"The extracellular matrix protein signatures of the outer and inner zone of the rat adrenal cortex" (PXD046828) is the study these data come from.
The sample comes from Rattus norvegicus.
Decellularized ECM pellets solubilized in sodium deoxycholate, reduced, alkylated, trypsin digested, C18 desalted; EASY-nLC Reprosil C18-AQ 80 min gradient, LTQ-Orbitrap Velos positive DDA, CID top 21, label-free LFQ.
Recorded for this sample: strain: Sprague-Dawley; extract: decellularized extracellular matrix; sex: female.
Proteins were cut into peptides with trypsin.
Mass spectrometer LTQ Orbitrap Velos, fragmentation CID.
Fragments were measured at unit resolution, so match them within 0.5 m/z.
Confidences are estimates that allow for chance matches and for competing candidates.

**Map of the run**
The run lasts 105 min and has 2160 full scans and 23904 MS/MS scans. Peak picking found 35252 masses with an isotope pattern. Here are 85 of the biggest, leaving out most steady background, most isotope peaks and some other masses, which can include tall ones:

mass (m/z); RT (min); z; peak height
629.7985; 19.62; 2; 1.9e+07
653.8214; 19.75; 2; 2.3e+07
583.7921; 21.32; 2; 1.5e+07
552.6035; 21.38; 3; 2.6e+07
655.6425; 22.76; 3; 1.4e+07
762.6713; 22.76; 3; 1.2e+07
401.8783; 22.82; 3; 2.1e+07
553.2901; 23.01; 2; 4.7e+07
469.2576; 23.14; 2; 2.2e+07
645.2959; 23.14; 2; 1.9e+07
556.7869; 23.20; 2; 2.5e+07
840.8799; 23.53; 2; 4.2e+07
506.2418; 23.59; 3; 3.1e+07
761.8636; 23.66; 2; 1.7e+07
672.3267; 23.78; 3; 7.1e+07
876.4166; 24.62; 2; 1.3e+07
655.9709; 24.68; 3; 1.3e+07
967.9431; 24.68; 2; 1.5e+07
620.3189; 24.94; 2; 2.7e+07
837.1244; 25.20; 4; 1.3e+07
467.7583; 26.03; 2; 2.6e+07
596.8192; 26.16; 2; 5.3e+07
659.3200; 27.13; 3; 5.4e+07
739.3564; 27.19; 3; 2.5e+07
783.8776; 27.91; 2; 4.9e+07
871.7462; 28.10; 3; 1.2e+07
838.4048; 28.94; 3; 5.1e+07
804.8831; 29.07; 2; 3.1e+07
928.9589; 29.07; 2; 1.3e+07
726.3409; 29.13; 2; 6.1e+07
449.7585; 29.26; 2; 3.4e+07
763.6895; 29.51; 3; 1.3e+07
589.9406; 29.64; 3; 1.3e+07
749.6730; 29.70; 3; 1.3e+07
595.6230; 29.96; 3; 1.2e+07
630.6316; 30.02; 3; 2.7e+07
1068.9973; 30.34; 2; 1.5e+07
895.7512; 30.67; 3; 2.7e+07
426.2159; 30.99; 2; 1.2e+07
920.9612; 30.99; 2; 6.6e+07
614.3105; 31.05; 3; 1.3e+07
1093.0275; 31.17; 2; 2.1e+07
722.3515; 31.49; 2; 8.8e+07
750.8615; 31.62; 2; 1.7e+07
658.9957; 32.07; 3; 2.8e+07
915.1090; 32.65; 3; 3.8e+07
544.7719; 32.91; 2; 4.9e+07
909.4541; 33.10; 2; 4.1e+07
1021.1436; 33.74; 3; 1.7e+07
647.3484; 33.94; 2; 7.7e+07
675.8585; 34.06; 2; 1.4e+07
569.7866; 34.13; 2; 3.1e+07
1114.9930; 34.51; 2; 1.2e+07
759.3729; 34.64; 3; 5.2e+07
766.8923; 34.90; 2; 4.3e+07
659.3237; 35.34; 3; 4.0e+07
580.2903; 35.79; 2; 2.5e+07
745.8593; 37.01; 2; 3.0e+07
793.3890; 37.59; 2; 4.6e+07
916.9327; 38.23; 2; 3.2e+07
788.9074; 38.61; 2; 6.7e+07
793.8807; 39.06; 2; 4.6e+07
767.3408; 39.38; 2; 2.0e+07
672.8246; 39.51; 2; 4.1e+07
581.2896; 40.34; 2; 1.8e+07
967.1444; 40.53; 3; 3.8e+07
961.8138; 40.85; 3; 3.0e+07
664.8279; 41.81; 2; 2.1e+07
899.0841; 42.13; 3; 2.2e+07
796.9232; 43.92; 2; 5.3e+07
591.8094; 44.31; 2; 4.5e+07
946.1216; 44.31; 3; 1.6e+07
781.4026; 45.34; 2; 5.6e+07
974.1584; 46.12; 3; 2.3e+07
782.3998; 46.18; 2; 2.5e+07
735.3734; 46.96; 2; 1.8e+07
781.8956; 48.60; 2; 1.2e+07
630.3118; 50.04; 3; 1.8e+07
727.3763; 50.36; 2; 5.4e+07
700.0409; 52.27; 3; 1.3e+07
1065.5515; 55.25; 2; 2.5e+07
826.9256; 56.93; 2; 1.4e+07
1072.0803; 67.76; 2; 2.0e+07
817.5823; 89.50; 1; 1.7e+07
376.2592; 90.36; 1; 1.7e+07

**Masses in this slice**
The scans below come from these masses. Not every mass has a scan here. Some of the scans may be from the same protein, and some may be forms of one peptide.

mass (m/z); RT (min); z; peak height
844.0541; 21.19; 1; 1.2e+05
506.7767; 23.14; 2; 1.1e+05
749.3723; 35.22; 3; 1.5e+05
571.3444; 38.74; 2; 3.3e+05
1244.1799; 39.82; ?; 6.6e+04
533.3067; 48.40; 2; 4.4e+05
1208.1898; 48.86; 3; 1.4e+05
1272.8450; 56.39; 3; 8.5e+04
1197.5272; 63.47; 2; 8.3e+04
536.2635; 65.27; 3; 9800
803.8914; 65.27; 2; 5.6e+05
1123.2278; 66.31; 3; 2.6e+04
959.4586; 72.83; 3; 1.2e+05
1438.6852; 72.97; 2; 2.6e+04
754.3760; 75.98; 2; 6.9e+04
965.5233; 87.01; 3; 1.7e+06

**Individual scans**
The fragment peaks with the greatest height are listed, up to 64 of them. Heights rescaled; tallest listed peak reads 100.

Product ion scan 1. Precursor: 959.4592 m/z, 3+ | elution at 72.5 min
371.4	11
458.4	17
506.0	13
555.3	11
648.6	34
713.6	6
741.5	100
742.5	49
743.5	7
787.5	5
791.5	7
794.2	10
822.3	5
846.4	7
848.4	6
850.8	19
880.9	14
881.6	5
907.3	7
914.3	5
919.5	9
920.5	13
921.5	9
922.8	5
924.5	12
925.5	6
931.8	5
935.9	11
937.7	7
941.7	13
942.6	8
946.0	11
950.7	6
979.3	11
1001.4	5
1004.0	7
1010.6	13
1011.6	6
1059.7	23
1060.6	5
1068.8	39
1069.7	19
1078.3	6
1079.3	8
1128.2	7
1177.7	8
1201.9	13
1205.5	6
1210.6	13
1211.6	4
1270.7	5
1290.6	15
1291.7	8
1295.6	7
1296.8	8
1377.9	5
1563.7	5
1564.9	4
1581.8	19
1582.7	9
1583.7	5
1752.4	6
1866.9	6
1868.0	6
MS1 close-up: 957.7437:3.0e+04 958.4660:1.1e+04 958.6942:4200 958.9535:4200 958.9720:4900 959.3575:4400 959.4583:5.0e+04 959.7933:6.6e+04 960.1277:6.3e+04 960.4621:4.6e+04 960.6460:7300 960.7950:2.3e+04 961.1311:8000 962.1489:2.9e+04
Assignment: GPDSFTDAEGTVISGFP[Oxidation]GDP[Oxidation]GVP[Oxidation]GLP[Oxidation]GLR
Certainty: 40%
Labelled peaks:
m/z 371.4: y7(2+)
m/z 458.4: y4
m/z 506.0: y10(2+)
m/z 648.6: y13(2+)
m/z 741.5: y7
m/z 742.5: y7 isotope
m/z 794.2: y16(2+)
m/z 850.8: y17(2+)
m/z 920.5: b9
m/z 921.5: b9 isotope
m/z 941.7: y19-H2O(2+)
m/z 950.7: y19(2+)
m/z 979.3: y20(2+)
m/z 1010.6: y10
m/z 1011.6: y10 isotope
m/z 1059.7: b22-H2O(2+)
m/z 1068.8: b22(2+)
m/z 1079.3: y22(2+)
m/z 1177.7: b12
m/z 1290.6: b13
m/z 1291.7: b13 isotope
m/z 1563.7: b16-H2O
m/z 1564.9: b16-H2O isotope
m/z 1581.8: b16
m/z 1582.7: b16 isotope
m/z 1866.9: b19
m/z 1868.0: b19 isotope

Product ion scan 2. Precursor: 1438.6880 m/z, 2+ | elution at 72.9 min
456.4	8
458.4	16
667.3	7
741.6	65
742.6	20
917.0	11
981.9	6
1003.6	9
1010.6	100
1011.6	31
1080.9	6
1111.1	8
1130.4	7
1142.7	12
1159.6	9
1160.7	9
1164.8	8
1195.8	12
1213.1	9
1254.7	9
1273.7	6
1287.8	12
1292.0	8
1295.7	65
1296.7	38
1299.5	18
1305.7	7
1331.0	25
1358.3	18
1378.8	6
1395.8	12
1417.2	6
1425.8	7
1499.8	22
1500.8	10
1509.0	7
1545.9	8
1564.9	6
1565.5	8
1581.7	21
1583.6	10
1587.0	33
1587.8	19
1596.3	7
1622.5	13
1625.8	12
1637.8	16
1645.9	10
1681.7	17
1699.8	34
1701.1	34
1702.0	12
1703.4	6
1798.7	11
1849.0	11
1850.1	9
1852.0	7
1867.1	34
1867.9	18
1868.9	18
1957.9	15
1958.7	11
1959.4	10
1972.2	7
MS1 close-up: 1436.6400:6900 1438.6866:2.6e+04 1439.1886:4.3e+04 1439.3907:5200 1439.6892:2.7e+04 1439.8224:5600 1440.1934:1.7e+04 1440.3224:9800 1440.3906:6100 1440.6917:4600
Assignment: GPDSFTDAEGTVISGFP[Oxidation]GDP[Oxidation]GVP[Oxidation]GLP[Oxidation]GLR
Certainty: 40%
Labelled peaks:
m/z 458.4: y4
m/z 741.6: y7
m/z 742.6: y7 isotope
m/z 1010.6: y10
m/z 1011.6: y10 isotope
m/z 1159.6: b12-H2O
m/z 1164.8: y12-H2O
m/z 1273.7: b13-NH3
m/z 1295.7: y13
m/z 1296.7: y13 isotope
m/z 1425.8: y14-NH3
m/z 1499.8: y15
m/z 1500.8: y15 isotope
m/z 1581.7: b16
m/z 1587.0: y16
m/z 1587.8: y16 isotope
m/z 1699.8: y17
m/z 1849.0: b19-H2O
m/z 1850.1: b19-H2O isotope
m/z 1867.1: b19

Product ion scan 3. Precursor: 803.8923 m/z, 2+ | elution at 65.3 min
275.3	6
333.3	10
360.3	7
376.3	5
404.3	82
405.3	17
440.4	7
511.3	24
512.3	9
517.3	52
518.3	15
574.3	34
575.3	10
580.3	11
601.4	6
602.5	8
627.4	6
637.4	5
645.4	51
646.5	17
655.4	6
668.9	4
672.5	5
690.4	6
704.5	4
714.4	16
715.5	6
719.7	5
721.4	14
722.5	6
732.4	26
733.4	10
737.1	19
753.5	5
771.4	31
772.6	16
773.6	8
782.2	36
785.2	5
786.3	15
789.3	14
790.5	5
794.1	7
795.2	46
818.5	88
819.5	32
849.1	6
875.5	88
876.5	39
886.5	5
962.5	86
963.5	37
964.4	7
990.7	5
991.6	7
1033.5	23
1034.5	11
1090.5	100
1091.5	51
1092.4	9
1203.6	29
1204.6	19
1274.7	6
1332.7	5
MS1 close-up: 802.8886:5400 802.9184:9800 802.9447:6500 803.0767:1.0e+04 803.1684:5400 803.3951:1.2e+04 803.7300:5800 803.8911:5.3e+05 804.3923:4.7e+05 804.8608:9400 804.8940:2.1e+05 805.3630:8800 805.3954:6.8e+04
Assignment: KQMEKDNSELEQK
Certainty: 60%
Labelled peaks:
m/z 275.3: y2
m/z 360.3: a3
m/z 404.3: y3
m/z 405.3: y3 isotope
m/z 517.3: y4 or b4
m/z 601.4: y10-H2O(2+)
m/z 602.5: b10(2+)
m/z 627.4: b5-H2O
m/z 645.4: b5
m/z 732.4: a6
m/z 733.4: y6
m/z 795.2: precursor-H2O(2+)
m/z 962.5: y8
m/z 963.5: y8 isotope
m/z 1090.5: y9 or b9
m/z 1203.6: b10
m/z 1204.6: b10 isotope

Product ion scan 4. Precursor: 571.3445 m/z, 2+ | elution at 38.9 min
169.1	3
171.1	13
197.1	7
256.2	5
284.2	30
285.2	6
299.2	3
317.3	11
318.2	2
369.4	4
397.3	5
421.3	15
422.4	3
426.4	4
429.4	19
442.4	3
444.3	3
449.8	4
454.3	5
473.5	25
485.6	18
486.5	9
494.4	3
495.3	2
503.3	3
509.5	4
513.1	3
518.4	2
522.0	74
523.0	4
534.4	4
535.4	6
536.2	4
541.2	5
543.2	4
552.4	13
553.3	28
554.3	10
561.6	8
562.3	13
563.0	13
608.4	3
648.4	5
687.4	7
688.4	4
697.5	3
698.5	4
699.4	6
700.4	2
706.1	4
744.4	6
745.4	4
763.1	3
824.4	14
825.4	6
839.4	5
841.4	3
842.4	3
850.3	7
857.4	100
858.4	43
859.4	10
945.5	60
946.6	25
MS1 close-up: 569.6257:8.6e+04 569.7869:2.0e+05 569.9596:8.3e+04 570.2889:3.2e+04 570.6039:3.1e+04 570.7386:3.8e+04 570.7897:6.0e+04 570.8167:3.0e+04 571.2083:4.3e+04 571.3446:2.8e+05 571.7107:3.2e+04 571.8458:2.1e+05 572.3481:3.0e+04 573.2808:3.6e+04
Assignment: VAILGQLYHK
Certainty: 60%
Labelled peaks:
m/z 171.1: b2
m/z 256.2: a3
m/z 284.2: y2 or b3
m/z 369.4: a4
m/z 397.3: b4
m/z 454.3: b5
m/z 522.0: y9(2+)
m/z 543.2: y4-NH3
m/z 562.3: precursor-H2O(2+)

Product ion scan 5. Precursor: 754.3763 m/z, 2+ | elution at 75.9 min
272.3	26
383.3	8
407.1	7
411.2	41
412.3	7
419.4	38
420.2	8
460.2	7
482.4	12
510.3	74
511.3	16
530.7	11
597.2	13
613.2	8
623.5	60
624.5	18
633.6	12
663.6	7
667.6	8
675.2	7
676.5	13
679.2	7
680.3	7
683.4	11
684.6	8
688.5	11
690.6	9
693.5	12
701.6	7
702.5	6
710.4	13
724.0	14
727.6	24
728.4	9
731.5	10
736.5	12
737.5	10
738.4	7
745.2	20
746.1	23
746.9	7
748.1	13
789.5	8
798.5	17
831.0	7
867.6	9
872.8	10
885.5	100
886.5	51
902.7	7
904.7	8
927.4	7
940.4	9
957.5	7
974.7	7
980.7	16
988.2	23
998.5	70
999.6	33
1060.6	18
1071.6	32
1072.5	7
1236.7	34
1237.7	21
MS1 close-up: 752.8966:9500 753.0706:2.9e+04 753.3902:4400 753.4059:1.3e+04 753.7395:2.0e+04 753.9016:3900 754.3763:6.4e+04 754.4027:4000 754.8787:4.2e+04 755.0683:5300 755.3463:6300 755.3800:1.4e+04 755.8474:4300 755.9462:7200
Assignment: [Gln->pyro-Glu]-QDIAVISDTYFPR
Certainty: 99%
Labelled peaks:
m/z 272.3: y2
m/z 383.3: a4
m/z 411.2: b4
m/z 412.3: b4 isotope
m/z 419.4: y3
m/z 420.2: y3 isotope
m/z 482.4: a5
m/z 510.3: b5
m/z 511.3: b5 isotope
m/z 623.5: b6
m/z 624.5: b6 isotope
m/z 683.4: y5
m/z 693.5: b7-NH3
m/z 710.4: b7
m/z 798.5: y6
m/z 885.5: y7
m/z 886.5: y7 isotope
m/z 998.5: y8
m/z 999.6: y8 isotope
m/z 1071.6: b10-H2O
m/z 1236.7: b11
m/z 1237.7: b11 isotope

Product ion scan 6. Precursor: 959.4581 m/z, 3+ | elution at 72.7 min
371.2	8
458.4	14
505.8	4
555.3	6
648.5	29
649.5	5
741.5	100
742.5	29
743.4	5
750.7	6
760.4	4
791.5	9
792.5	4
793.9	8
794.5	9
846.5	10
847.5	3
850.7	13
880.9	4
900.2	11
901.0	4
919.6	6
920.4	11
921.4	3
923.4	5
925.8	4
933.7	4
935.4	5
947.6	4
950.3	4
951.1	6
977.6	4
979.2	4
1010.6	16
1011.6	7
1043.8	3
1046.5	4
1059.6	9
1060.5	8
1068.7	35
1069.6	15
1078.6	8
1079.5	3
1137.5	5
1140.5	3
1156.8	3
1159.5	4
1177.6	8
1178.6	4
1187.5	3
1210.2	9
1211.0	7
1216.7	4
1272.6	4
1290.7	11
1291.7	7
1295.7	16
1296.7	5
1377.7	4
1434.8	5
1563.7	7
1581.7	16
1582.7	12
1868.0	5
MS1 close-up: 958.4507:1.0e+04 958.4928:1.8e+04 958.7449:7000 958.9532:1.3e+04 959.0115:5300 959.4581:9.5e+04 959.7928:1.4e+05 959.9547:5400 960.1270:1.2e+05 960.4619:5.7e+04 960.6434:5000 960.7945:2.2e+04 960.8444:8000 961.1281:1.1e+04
Assignment: GPDSFTDAEGTVISGFP[Oxidation]GDP[Oxidation]GVP[Oxidation]GLP[Oxidation]GLR
Certainty: 70%
Labelled peaks:
m/z 371.2: y7(2+)
m/z 458.4: y4
m/z 505.8: y10(2+)
m/z 648.5: y13(2+)
m/z 741.5: y7
m/z 742.5: y7 isotope
m/z 750.7: y15(2+)
m/z 791.5: b16(2+) or b8
m/z 793.9: y16(2+)
m/z 850.7: y17(2+)
m/z 900.2: y18(2+)
m/z 920.4: b9
m/z 921.4: b9 isotope
m/z 977.6: b10
m/z 979.2: y20(2+)
m/z 1010.6: y10
m/z 1011.6: y10 isotope
m/z 1043.8: y21(2+)
m/z 1059.6: b22-H2O(2+)
m/z 1068.7: b22(2+)
m/z 1078.6: b11
m/z 1079.5: b11 isotope
m/z 1159.5: b12-H2O
m/z 1177.6: b12
m/z 1178.6: b12 isotope
m/z 1210.2: b25(2+)
m/z 1272.6: b13-H2O
m/z 1290.7: b13
m/z 1291.7: b13 isotope
m/z 1295.7: y13
m/z 1296.7: y13 isotope
m/z 1377.7: b14
m/z 1434.8: b15
m/z 1581.7: b16
m/z 1582.7: b16 isotope

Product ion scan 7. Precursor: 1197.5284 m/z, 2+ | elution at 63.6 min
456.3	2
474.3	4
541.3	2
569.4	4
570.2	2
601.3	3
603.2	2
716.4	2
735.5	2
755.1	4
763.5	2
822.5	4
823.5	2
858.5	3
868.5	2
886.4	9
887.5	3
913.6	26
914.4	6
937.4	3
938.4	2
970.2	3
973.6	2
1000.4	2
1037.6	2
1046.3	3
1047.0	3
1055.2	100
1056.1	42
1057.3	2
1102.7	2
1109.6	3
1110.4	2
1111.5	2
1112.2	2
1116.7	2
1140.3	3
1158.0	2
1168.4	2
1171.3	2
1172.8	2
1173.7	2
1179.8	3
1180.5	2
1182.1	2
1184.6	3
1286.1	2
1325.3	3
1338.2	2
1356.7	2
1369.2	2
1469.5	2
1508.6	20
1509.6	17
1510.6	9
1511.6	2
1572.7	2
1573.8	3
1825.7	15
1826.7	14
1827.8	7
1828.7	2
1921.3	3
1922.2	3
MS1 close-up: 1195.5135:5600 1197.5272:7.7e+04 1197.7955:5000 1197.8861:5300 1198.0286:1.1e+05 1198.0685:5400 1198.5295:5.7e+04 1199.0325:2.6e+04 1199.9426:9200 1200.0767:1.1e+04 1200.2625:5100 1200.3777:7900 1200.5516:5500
Assignment: DGIP[Oxidation]GLP[Oxidation]GFP[Oxidation]GTQGDDGSGFP[Oxidation]GER
Certainty: 70%
Labelled peaks:
m/z 474.3: y4
m/z 541.3: a6
m/z 569.4: b6
m/z 570.2: b6 isotope
m/z 755.1: y15(2+)
m/z 822.5: y8
m/z 823.5: y8 isotope
m/z 858.5: a9
m/z 868.5: b9-H2O
m/z 886.4: b9
m/z 887.5: b9 isotope
m/z 913.6: y18(2+)
m/z 937.4: y9
m/z 938.4: y9 isotope
m/z 970.2: y19(2+)
m/z 1055.2: y21(2+)
m/z 1102.7: y22-H2O(2+)
m/z 1109.6: y11
m/z 1110.4: y11 isotope
m/z 1111.5: y22(2+)
m/z 1140.3: y23(2+)
m/z 1508.6: y15
m/z 1509.6: y15 isotope
m/z 1572.7: b16
m/z 1825.7: y18
m/z 1826.7: y18 isotope

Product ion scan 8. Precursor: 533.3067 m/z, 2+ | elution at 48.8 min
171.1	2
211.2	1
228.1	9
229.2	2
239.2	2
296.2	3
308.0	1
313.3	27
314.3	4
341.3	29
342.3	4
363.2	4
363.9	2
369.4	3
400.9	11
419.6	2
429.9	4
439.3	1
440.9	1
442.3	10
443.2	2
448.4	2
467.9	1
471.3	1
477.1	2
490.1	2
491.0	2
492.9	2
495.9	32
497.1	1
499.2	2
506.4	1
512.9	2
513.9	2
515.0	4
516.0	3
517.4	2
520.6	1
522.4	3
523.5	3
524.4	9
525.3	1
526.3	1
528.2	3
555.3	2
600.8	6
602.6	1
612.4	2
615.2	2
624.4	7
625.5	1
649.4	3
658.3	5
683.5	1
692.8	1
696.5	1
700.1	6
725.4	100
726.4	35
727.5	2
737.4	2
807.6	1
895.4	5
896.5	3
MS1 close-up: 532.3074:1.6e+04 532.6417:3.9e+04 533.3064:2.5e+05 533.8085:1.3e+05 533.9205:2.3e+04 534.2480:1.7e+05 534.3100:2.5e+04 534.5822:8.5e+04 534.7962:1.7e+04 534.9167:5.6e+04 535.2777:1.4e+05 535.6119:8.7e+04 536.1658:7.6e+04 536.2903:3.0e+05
Assignment: GIGLP[Oxidation]GLP[Oxidation]GPR
Certainty: 75%
Labelled peaks:
m/z 228.1: b3
m/z 313.3: a4
m/z 341.3: b4
m/z 363.2: y7(2+)
m/z 442.3: y4
m/z 443.2: y4 isotope
m/z 448.4: y9(2+)
m/z 524.4: precursor-H2O(2+)
m/z 624.4: b7
m/z 625.5: b7 isotope
m/z 725.4: y7
m/z 726.4: y7 isotope
m/z 895.4: y9
m/z 896.5: y9 isotope

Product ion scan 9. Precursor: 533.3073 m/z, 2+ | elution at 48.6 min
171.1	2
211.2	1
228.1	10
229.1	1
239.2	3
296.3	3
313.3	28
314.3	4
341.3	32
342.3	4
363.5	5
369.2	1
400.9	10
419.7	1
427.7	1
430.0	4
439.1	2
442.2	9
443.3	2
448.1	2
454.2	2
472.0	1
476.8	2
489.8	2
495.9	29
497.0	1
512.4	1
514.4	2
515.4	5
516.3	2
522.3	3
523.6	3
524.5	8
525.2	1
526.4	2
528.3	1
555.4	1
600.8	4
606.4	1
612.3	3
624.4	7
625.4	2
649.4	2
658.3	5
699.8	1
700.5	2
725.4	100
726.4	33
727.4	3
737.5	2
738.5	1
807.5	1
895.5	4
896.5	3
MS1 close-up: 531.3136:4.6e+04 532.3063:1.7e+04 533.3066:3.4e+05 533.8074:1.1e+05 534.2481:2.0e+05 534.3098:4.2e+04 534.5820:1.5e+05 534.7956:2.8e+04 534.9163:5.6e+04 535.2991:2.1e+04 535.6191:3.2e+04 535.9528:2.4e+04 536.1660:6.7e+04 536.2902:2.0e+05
Assignment: GIGLP[Oxidation]GLP[Oxidation]GPR
Certainty: 75%
Labelled peaks:
m/z 228.1: b3
m/z 313.3: a4
m/z 341.3: b4
m/z 363.5: y7(2+)
m/z 442.2: y4
m/z 443.3: y4 isotope
m/z 524.5: precursor-H2O(2+)
m/z 612.3: y6
m/z 624.4: b7
m/z 625.4: b7 isotope
m/z 725.4: y7
m/z 726.4: y7 isotope
m/z 895.5: y9
m/z 896.5: y9 isotope

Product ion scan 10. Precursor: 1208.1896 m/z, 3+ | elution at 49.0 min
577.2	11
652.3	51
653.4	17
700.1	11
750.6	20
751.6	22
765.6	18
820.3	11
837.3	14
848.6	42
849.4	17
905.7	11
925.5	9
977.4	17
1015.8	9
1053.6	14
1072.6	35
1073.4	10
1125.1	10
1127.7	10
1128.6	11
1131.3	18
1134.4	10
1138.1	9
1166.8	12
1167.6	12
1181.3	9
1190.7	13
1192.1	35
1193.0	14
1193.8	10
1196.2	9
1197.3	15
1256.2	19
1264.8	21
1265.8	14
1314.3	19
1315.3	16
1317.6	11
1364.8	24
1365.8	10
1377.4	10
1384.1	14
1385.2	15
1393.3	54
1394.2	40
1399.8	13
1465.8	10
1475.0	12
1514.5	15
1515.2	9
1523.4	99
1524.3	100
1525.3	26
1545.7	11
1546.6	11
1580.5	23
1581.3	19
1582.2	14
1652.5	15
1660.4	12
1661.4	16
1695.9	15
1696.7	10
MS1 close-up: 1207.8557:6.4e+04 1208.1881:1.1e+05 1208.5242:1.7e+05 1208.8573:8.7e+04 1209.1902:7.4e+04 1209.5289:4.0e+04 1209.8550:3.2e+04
Assignment: AC[Carbamidomethyl]AC[Carbamidomethyl]NPYGTVQQQSSC[Carbamidomethyl]NPVTGQC[Carbamidomethyl]QC[Carbamidomethyl]LPHVSGR selected as M+1
Certainty: 80%
Labelled peaks:
m/z 577.2: b5
m/z 652.3: y6
m/z 653.4: y6 isotope
m/z 700.1: y12(2+)
m/z 750.6: y13(2+)
m/z 765.6: y7
m/z 820.3: b7-NH3
m/z 837.3: b7
m/z 848.6: y15(2+)
m/z 905.7: y16(2+)
m/z 925.5: y8
m/z 977.4: b9-H2O
m/z 1053.6: y9
m/z 1072.6: y19(2+)
m/z 1196.2: b22-H2O(2+)
m/z 1264.8: y22(2+)
m/z 1314.3: y23(2+)
m/z 1364.8: y24(2+)
m/z 1393.3: y25(2+)
m/z 1475.0: y26(2+)
m/z 1523.4: y27(2+)
m/z 1580.5: y28(2+)
m/z 1652.5: b29(2+) or b15
m/z 1660.4: y29(2+)

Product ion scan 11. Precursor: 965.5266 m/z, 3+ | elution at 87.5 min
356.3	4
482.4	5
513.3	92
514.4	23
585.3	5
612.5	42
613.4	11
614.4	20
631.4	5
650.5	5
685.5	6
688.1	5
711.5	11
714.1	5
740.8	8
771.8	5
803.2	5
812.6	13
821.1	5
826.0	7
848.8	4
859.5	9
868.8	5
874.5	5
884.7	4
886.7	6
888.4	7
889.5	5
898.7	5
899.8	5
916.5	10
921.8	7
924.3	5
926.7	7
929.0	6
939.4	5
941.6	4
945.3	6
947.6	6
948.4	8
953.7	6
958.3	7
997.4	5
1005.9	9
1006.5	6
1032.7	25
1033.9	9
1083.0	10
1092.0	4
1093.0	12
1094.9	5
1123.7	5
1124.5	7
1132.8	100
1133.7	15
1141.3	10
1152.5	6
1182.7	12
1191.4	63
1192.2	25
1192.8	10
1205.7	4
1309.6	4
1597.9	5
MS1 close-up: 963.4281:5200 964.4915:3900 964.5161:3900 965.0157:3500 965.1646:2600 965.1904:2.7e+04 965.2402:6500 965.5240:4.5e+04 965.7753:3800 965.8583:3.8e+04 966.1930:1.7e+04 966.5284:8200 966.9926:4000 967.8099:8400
Assignment: VGSAADIPINISETDLSLLTATVVPPSGR selected as M+1
Certainty: 70%
Next best: VGSAADIPIN[Deamidated]ISETDLSLLTATVVPPSGR [20%]
A deamidated peptide is hard to tell from a heavier isotope of the unmodified one.
Labelled peaks (top candidate):
m/z 513.3: y5
m/z 514.4: y5 isotope
m/z 612.5: y6
m/z 613.4: y6 isotope
m/z 614.4: b7
m/z 711.5: y7 or b8
m/z 812.6: y8
m/z 1005.9: b20(2+)
m/z 1032.7: b21-H2O(2+)
m/z 1132.8: b23-H2O(2+)
m/z 1191.4: b24(2+)
m/z 1192.8: y12-H2O

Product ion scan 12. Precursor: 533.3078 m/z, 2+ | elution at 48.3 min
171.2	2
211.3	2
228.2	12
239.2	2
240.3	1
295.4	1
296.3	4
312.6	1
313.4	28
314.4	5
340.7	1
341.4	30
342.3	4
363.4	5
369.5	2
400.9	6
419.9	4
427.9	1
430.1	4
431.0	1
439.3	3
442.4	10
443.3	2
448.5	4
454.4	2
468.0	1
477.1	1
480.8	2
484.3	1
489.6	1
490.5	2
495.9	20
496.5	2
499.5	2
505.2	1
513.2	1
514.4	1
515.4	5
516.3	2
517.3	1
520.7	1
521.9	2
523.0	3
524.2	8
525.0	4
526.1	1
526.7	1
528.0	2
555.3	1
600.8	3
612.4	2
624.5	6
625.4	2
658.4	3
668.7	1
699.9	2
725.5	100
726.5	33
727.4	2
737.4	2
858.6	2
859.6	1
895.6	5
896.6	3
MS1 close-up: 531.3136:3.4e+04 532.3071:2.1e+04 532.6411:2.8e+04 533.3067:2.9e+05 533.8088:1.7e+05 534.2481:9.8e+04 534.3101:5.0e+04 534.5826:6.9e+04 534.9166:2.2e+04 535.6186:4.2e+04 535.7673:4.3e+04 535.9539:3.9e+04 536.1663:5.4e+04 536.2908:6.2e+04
Assignment: GIGLP[Oxidation]GLP[Oxidation]GPR
Certainty: 75%
Labelled peaks:
m/z 228.2: b3
m/z 313.4: a4
m/z 341.4: b4
m/z 363.4: y7(2+)
m/z 419.9: y8(2+)
m/z 442.4: y4
m/z 443.3: y4 isotope
m/z 448.5: y9(2+)
m/z 454.4: b5
m/z 612.4: y6
m/z 624.5: b7
m/z 625.4: b7 isotope
m/z 725.5: y7
m/z 726.5: y7 isotope
m/z 895.6: y9
m/z 896.6: y9 isotope

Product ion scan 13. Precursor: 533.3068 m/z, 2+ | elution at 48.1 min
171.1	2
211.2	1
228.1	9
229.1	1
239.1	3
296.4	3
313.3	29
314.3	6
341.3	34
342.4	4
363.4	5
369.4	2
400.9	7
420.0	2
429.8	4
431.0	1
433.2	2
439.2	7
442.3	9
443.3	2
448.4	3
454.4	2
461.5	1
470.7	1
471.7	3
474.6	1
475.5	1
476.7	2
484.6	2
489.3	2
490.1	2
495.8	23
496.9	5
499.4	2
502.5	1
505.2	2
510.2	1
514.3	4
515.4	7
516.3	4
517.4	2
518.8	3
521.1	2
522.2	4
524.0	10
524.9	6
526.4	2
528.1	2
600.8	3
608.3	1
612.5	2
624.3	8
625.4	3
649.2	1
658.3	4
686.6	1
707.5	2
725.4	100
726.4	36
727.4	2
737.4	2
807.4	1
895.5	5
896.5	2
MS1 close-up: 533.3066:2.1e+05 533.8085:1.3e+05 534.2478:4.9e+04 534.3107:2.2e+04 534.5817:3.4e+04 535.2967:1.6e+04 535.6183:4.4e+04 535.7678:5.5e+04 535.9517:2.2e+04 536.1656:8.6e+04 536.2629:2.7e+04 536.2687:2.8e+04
Assignment: GIGLP[Oxidation]GLP[Oxidation]GPR
Certainty: 75%
Labelled peaks:
m/z 171.1: b2
m/z 228.1: b3
m/z 313.3: a4
m/z 341.3: b4
m/z 442.3: y4
m/z 443.3: y4 isotope
m/z 448.4: y9(2+)
m/z 454.4: b5
m/z 612.5: y6
m/z 624.3: b7
m/z 625.4: b7 isotope
m/z 725.4: y7
m/z 726.4: y7 isotope
m/z 737.4: b8
m/z 895.5: y9
m/z 896.5: y9 isotope

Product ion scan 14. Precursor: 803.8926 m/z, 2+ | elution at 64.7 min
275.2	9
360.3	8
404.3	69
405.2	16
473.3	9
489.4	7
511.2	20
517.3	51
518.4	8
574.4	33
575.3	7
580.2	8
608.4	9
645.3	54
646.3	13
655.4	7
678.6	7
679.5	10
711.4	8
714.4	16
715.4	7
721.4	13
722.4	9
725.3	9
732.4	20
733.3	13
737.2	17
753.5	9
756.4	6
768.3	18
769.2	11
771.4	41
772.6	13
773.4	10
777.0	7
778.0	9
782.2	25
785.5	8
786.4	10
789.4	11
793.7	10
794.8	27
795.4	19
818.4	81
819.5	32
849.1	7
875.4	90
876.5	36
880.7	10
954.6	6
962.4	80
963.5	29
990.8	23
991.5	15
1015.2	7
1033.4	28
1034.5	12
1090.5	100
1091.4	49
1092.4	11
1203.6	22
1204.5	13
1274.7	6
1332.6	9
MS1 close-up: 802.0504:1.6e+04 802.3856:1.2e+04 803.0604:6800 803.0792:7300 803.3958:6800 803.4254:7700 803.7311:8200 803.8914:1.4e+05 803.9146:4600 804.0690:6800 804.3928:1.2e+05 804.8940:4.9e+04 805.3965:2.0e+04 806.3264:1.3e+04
Assignment: KQMEKDNSELEQK
Certainty: 95%
Labelled peaks:
m/z 275.2: y2
m/z 360.3: a3
m/z 404.3: y3
m/z 405.2: y3 isotope
m/z 489.4: a4
m/z 517.3: y4 or b4
m/z 645.3: b5
m/z 646.3: y5
m/z 732.4: a6
m/z 794.8: precursor-H2O(2+)
m/z 962.4: y8
m/z 963.5: y8 isotope
m/z 1090.5: y9 or b9
m/z 1203.6: b10
m/z 1204.5: b10 isotope
m/z 1332.6: b11

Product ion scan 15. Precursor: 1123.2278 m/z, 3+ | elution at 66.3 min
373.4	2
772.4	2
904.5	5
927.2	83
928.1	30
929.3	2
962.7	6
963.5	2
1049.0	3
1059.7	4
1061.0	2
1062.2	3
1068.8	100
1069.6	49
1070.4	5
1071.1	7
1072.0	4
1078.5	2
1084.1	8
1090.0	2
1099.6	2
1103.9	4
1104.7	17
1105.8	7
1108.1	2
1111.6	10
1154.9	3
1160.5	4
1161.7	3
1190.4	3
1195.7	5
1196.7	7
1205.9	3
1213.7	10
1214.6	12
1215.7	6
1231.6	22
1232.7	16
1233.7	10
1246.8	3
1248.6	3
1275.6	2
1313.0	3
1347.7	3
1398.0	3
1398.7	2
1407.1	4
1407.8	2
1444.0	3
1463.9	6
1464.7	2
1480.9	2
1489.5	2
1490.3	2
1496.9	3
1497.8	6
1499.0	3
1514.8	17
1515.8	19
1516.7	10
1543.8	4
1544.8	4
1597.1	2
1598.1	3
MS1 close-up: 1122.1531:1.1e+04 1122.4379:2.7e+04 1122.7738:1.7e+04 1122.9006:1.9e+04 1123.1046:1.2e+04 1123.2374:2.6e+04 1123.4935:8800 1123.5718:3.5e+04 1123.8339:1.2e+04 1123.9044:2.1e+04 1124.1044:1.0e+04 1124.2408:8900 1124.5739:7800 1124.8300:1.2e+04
Assignment: QSLILSTSQTTAPDAPPDPTVDQ[Deamidated]VDDTSIVVR
Certainty: 50%
Labelled peaks:
m/z 373.4: y3
m/z 772.4: y7-NH3
m/z 904.5: y8
m/z 927.2: y17(2+)
m/z 1059.7: b10
m/z 1068.8: y20(2+)
m/z 1104.7: y21(2+)
m/z 1160.5: b11
m/z 1161.7: b11 isotope
m/z 1213.7: b12-H2O
m/z 1214.6: b12-NH3
m/z 1215.7: b12-NH3 isotope
m/z 1231.6: b12
m/z 1313.0: y25(2+)
m/z 1347.7: b26(2+)
m/z 1407.1: y27(2+)
m/z 1463.9: y28(2+)
m/z 1497.8: b15-NH3
m/z 1499.0: b15-NH3 isotope
m/z 1514.8: b15
m/z 1515.8: b15 isotope

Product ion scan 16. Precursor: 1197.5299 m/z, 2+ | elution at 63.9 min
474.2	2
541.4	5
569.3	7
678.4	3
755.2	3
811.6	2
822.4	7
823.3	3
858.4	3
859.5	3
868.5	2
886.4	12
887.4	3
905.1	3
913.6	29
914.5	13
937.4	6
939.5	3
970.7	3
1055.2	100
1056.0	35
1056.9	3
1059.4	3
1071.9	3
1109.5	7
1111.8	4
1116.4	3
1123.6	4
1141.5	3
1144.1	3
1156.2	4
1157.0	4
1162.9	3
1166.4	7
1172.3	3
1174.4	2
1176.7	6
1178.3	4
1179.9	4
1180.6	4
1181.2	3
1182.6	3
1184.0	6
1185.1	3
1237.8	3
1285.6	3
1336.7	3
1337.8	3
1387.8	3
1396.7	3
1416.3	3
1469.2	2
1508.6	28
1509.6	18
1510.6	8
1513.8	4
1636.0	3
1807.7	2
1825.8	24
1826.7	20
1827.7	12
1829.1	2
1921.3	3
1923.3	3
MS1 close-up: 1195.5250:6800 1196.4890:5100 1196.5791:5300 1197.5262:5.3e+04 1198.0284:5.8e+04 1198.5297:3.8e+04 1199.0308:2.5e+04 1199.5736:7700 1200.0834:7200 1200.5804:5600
Assignment: DGIP[Oxidation]GLP[Oxidation]GFP[Oxidation]GTQGDDGSGFP[Oxidation]GER
Certainty: 40%
Labelled peaks:
m/z 474.2: y4
m/z 541.4: a6
m/z 569.3: b6
m/z 678.4: y6
m/z 822.4: y8
m/z 823.3: y8 isotope
m/z 858.4: a9
m/z 868.5: b9-H2O
m/z 886.4: b9
m/z 887.4: b9 isotope
m/z 913.6: y18(2+)
m/z 937.4: y9
m/z 1055.2: y21(2+)
m/z 1109.5: y11
m/z 1285.6: b13
m/z 1508.6: y15
m/z 1509.6: y15 isotope
m/z 1807.7: y18-H2O
m/z 1825.8: y18
m/z 1826.7: y18 isotope

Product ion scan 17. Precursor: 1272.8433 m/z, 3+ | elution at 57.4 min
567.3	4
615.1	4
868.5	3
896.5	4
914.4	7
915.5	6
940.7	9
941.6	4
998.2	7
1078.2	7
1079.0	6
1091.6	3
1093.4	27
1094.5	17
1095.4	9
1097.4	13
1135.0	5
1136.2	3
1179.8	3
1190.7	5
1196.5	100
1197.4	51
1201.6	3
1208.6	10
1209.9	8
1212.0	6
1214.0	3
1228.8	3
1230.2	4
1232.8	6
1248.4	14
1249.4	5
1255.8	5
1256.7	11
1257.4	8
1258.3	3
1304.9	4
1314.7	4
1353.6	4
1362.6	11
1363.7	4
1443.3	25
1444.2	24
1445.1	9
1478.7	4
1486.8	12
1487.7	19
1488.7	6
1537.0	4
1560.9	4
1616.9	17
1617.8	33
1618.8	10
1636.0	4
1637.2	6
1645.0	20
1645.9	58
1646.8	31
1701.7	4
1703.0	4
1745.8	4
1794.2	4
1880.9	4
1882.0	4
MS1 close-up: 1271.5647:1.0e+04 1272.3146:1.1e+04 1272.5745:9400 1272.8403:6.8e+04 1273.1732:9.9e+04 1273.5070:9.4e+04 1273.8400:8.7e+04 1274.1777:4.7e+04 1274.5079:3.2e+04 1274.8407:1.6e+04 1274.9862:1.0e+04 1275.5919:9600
Assignment: ETPSLGPYSPC[Carbamidomethyl]VLC[Carbamidomethyl]TC[Carbamidomethyl]N[Deamidated]GHSETC[Carbamidomethyl]DPETGVC[Carbamidomethyl]DC[Carbamidomethyl]R
Certainty: 60%
Labelled peaks:
m/z 567.3: b6-H2O
m/z 914.4: b9-H2O
m/z 940.7: y16(2+)
m/z 1093.4: y9
m/z 1094.5: y9 isotope
m/z 1097.4: y28(3+)
m/z 1196.5: y31(3+)
m/z 1208.6: y10 or y20(2+)
m/z 1304.9: b23(2+)
m/z 1314.7: y22(2+)
m/z 1353.6: b24-H2O(2+)
m/z 1362.6: b24(2+)
m/z 1443.3: y24(2+)
m/z 1486.8: y25(2+)
m/z 1616.9: y27(2+)
m/z 1645.0: y28(2+)
m/z 1701.7: y29(2+)

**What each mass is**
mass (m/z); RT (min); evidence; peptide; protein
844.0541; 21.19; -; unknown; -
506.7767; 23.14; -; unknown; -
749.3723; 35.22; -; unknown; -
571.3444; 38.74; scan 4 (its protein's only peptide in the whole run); VAILGQLYHK (uncertain); Ccdc97, if the peptide is right (rests on one peptide)
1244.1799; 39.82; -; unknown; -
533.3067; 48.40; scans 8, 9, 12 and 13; GIGLP[Oxidation]GLP[Oxidation]GPR (uncertain); Col4a6, if the peptide is right
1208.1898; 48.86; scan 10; AC[Carbamidomethyl]AC[Carbamidomethyl]NPYGTVQQQSSC[Carbamidomethyl]NPVTGQC[Carbamidomethyl]QC[Carbamidomethyl]LPHVSGR selected as M+1 (uncertain); Lamc1, if the peptide is right
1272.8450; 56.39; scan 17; ETPSLGPYSPC[Carbamidomethyl]VLC[Carbamidomethyl]TC[Carbamidomethyl]N[Deamidated]GHSETC[Carbamidomethyl]DPETGVC[Carbamidomethyl]DC[Carbamidomethyl]R (uncertain); Lamc1, if the peptide is right
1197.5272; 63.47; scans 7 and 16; DGIP[Oxidation]GLP[Oxidation]GFP[Oxidation]GTQGDDGSGFP[Oxidation]GER (uncertain); Col4a6, if the peptide is right
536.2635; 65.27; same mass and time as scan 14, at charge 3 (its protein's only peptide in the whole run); KQMEKDNSELEQK; Rad50 (rests on one peptide)
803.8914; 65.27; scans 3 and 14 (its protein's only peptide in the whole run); KQMEKDNSELEQK; Rad50 (rests on one peptide)
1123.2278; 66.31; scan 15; QSLILSTSQTTAPDAPPDPTVDQ[Deamidated]VDDTSIVVR (uncertain); Fn1, if the peptide is right
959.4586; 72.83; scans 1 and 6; GPDSFTDAEGTVISGFP[Oxidation]GDP[Oxidation]GVP[Oxidation]GLP[Oxidation]GLR (uncertain); Col4a6, if the peptide is right
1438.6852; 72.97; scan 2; GPDSFTDAEGTVISGFP[Oxidation]GDP[Oxidation]GVP[Oxidation]GLP[Oxidation]GLR (only a guess); Col4a6, if the peptide is right
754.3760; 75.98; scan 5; [Gln->pyro-Glu]-QDIAVISDTYFPR; Lamc1
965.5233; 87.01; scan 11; VGSAADIPINISETDLSLLTATVVPPSGR selected as M+1 (uncertain); Flna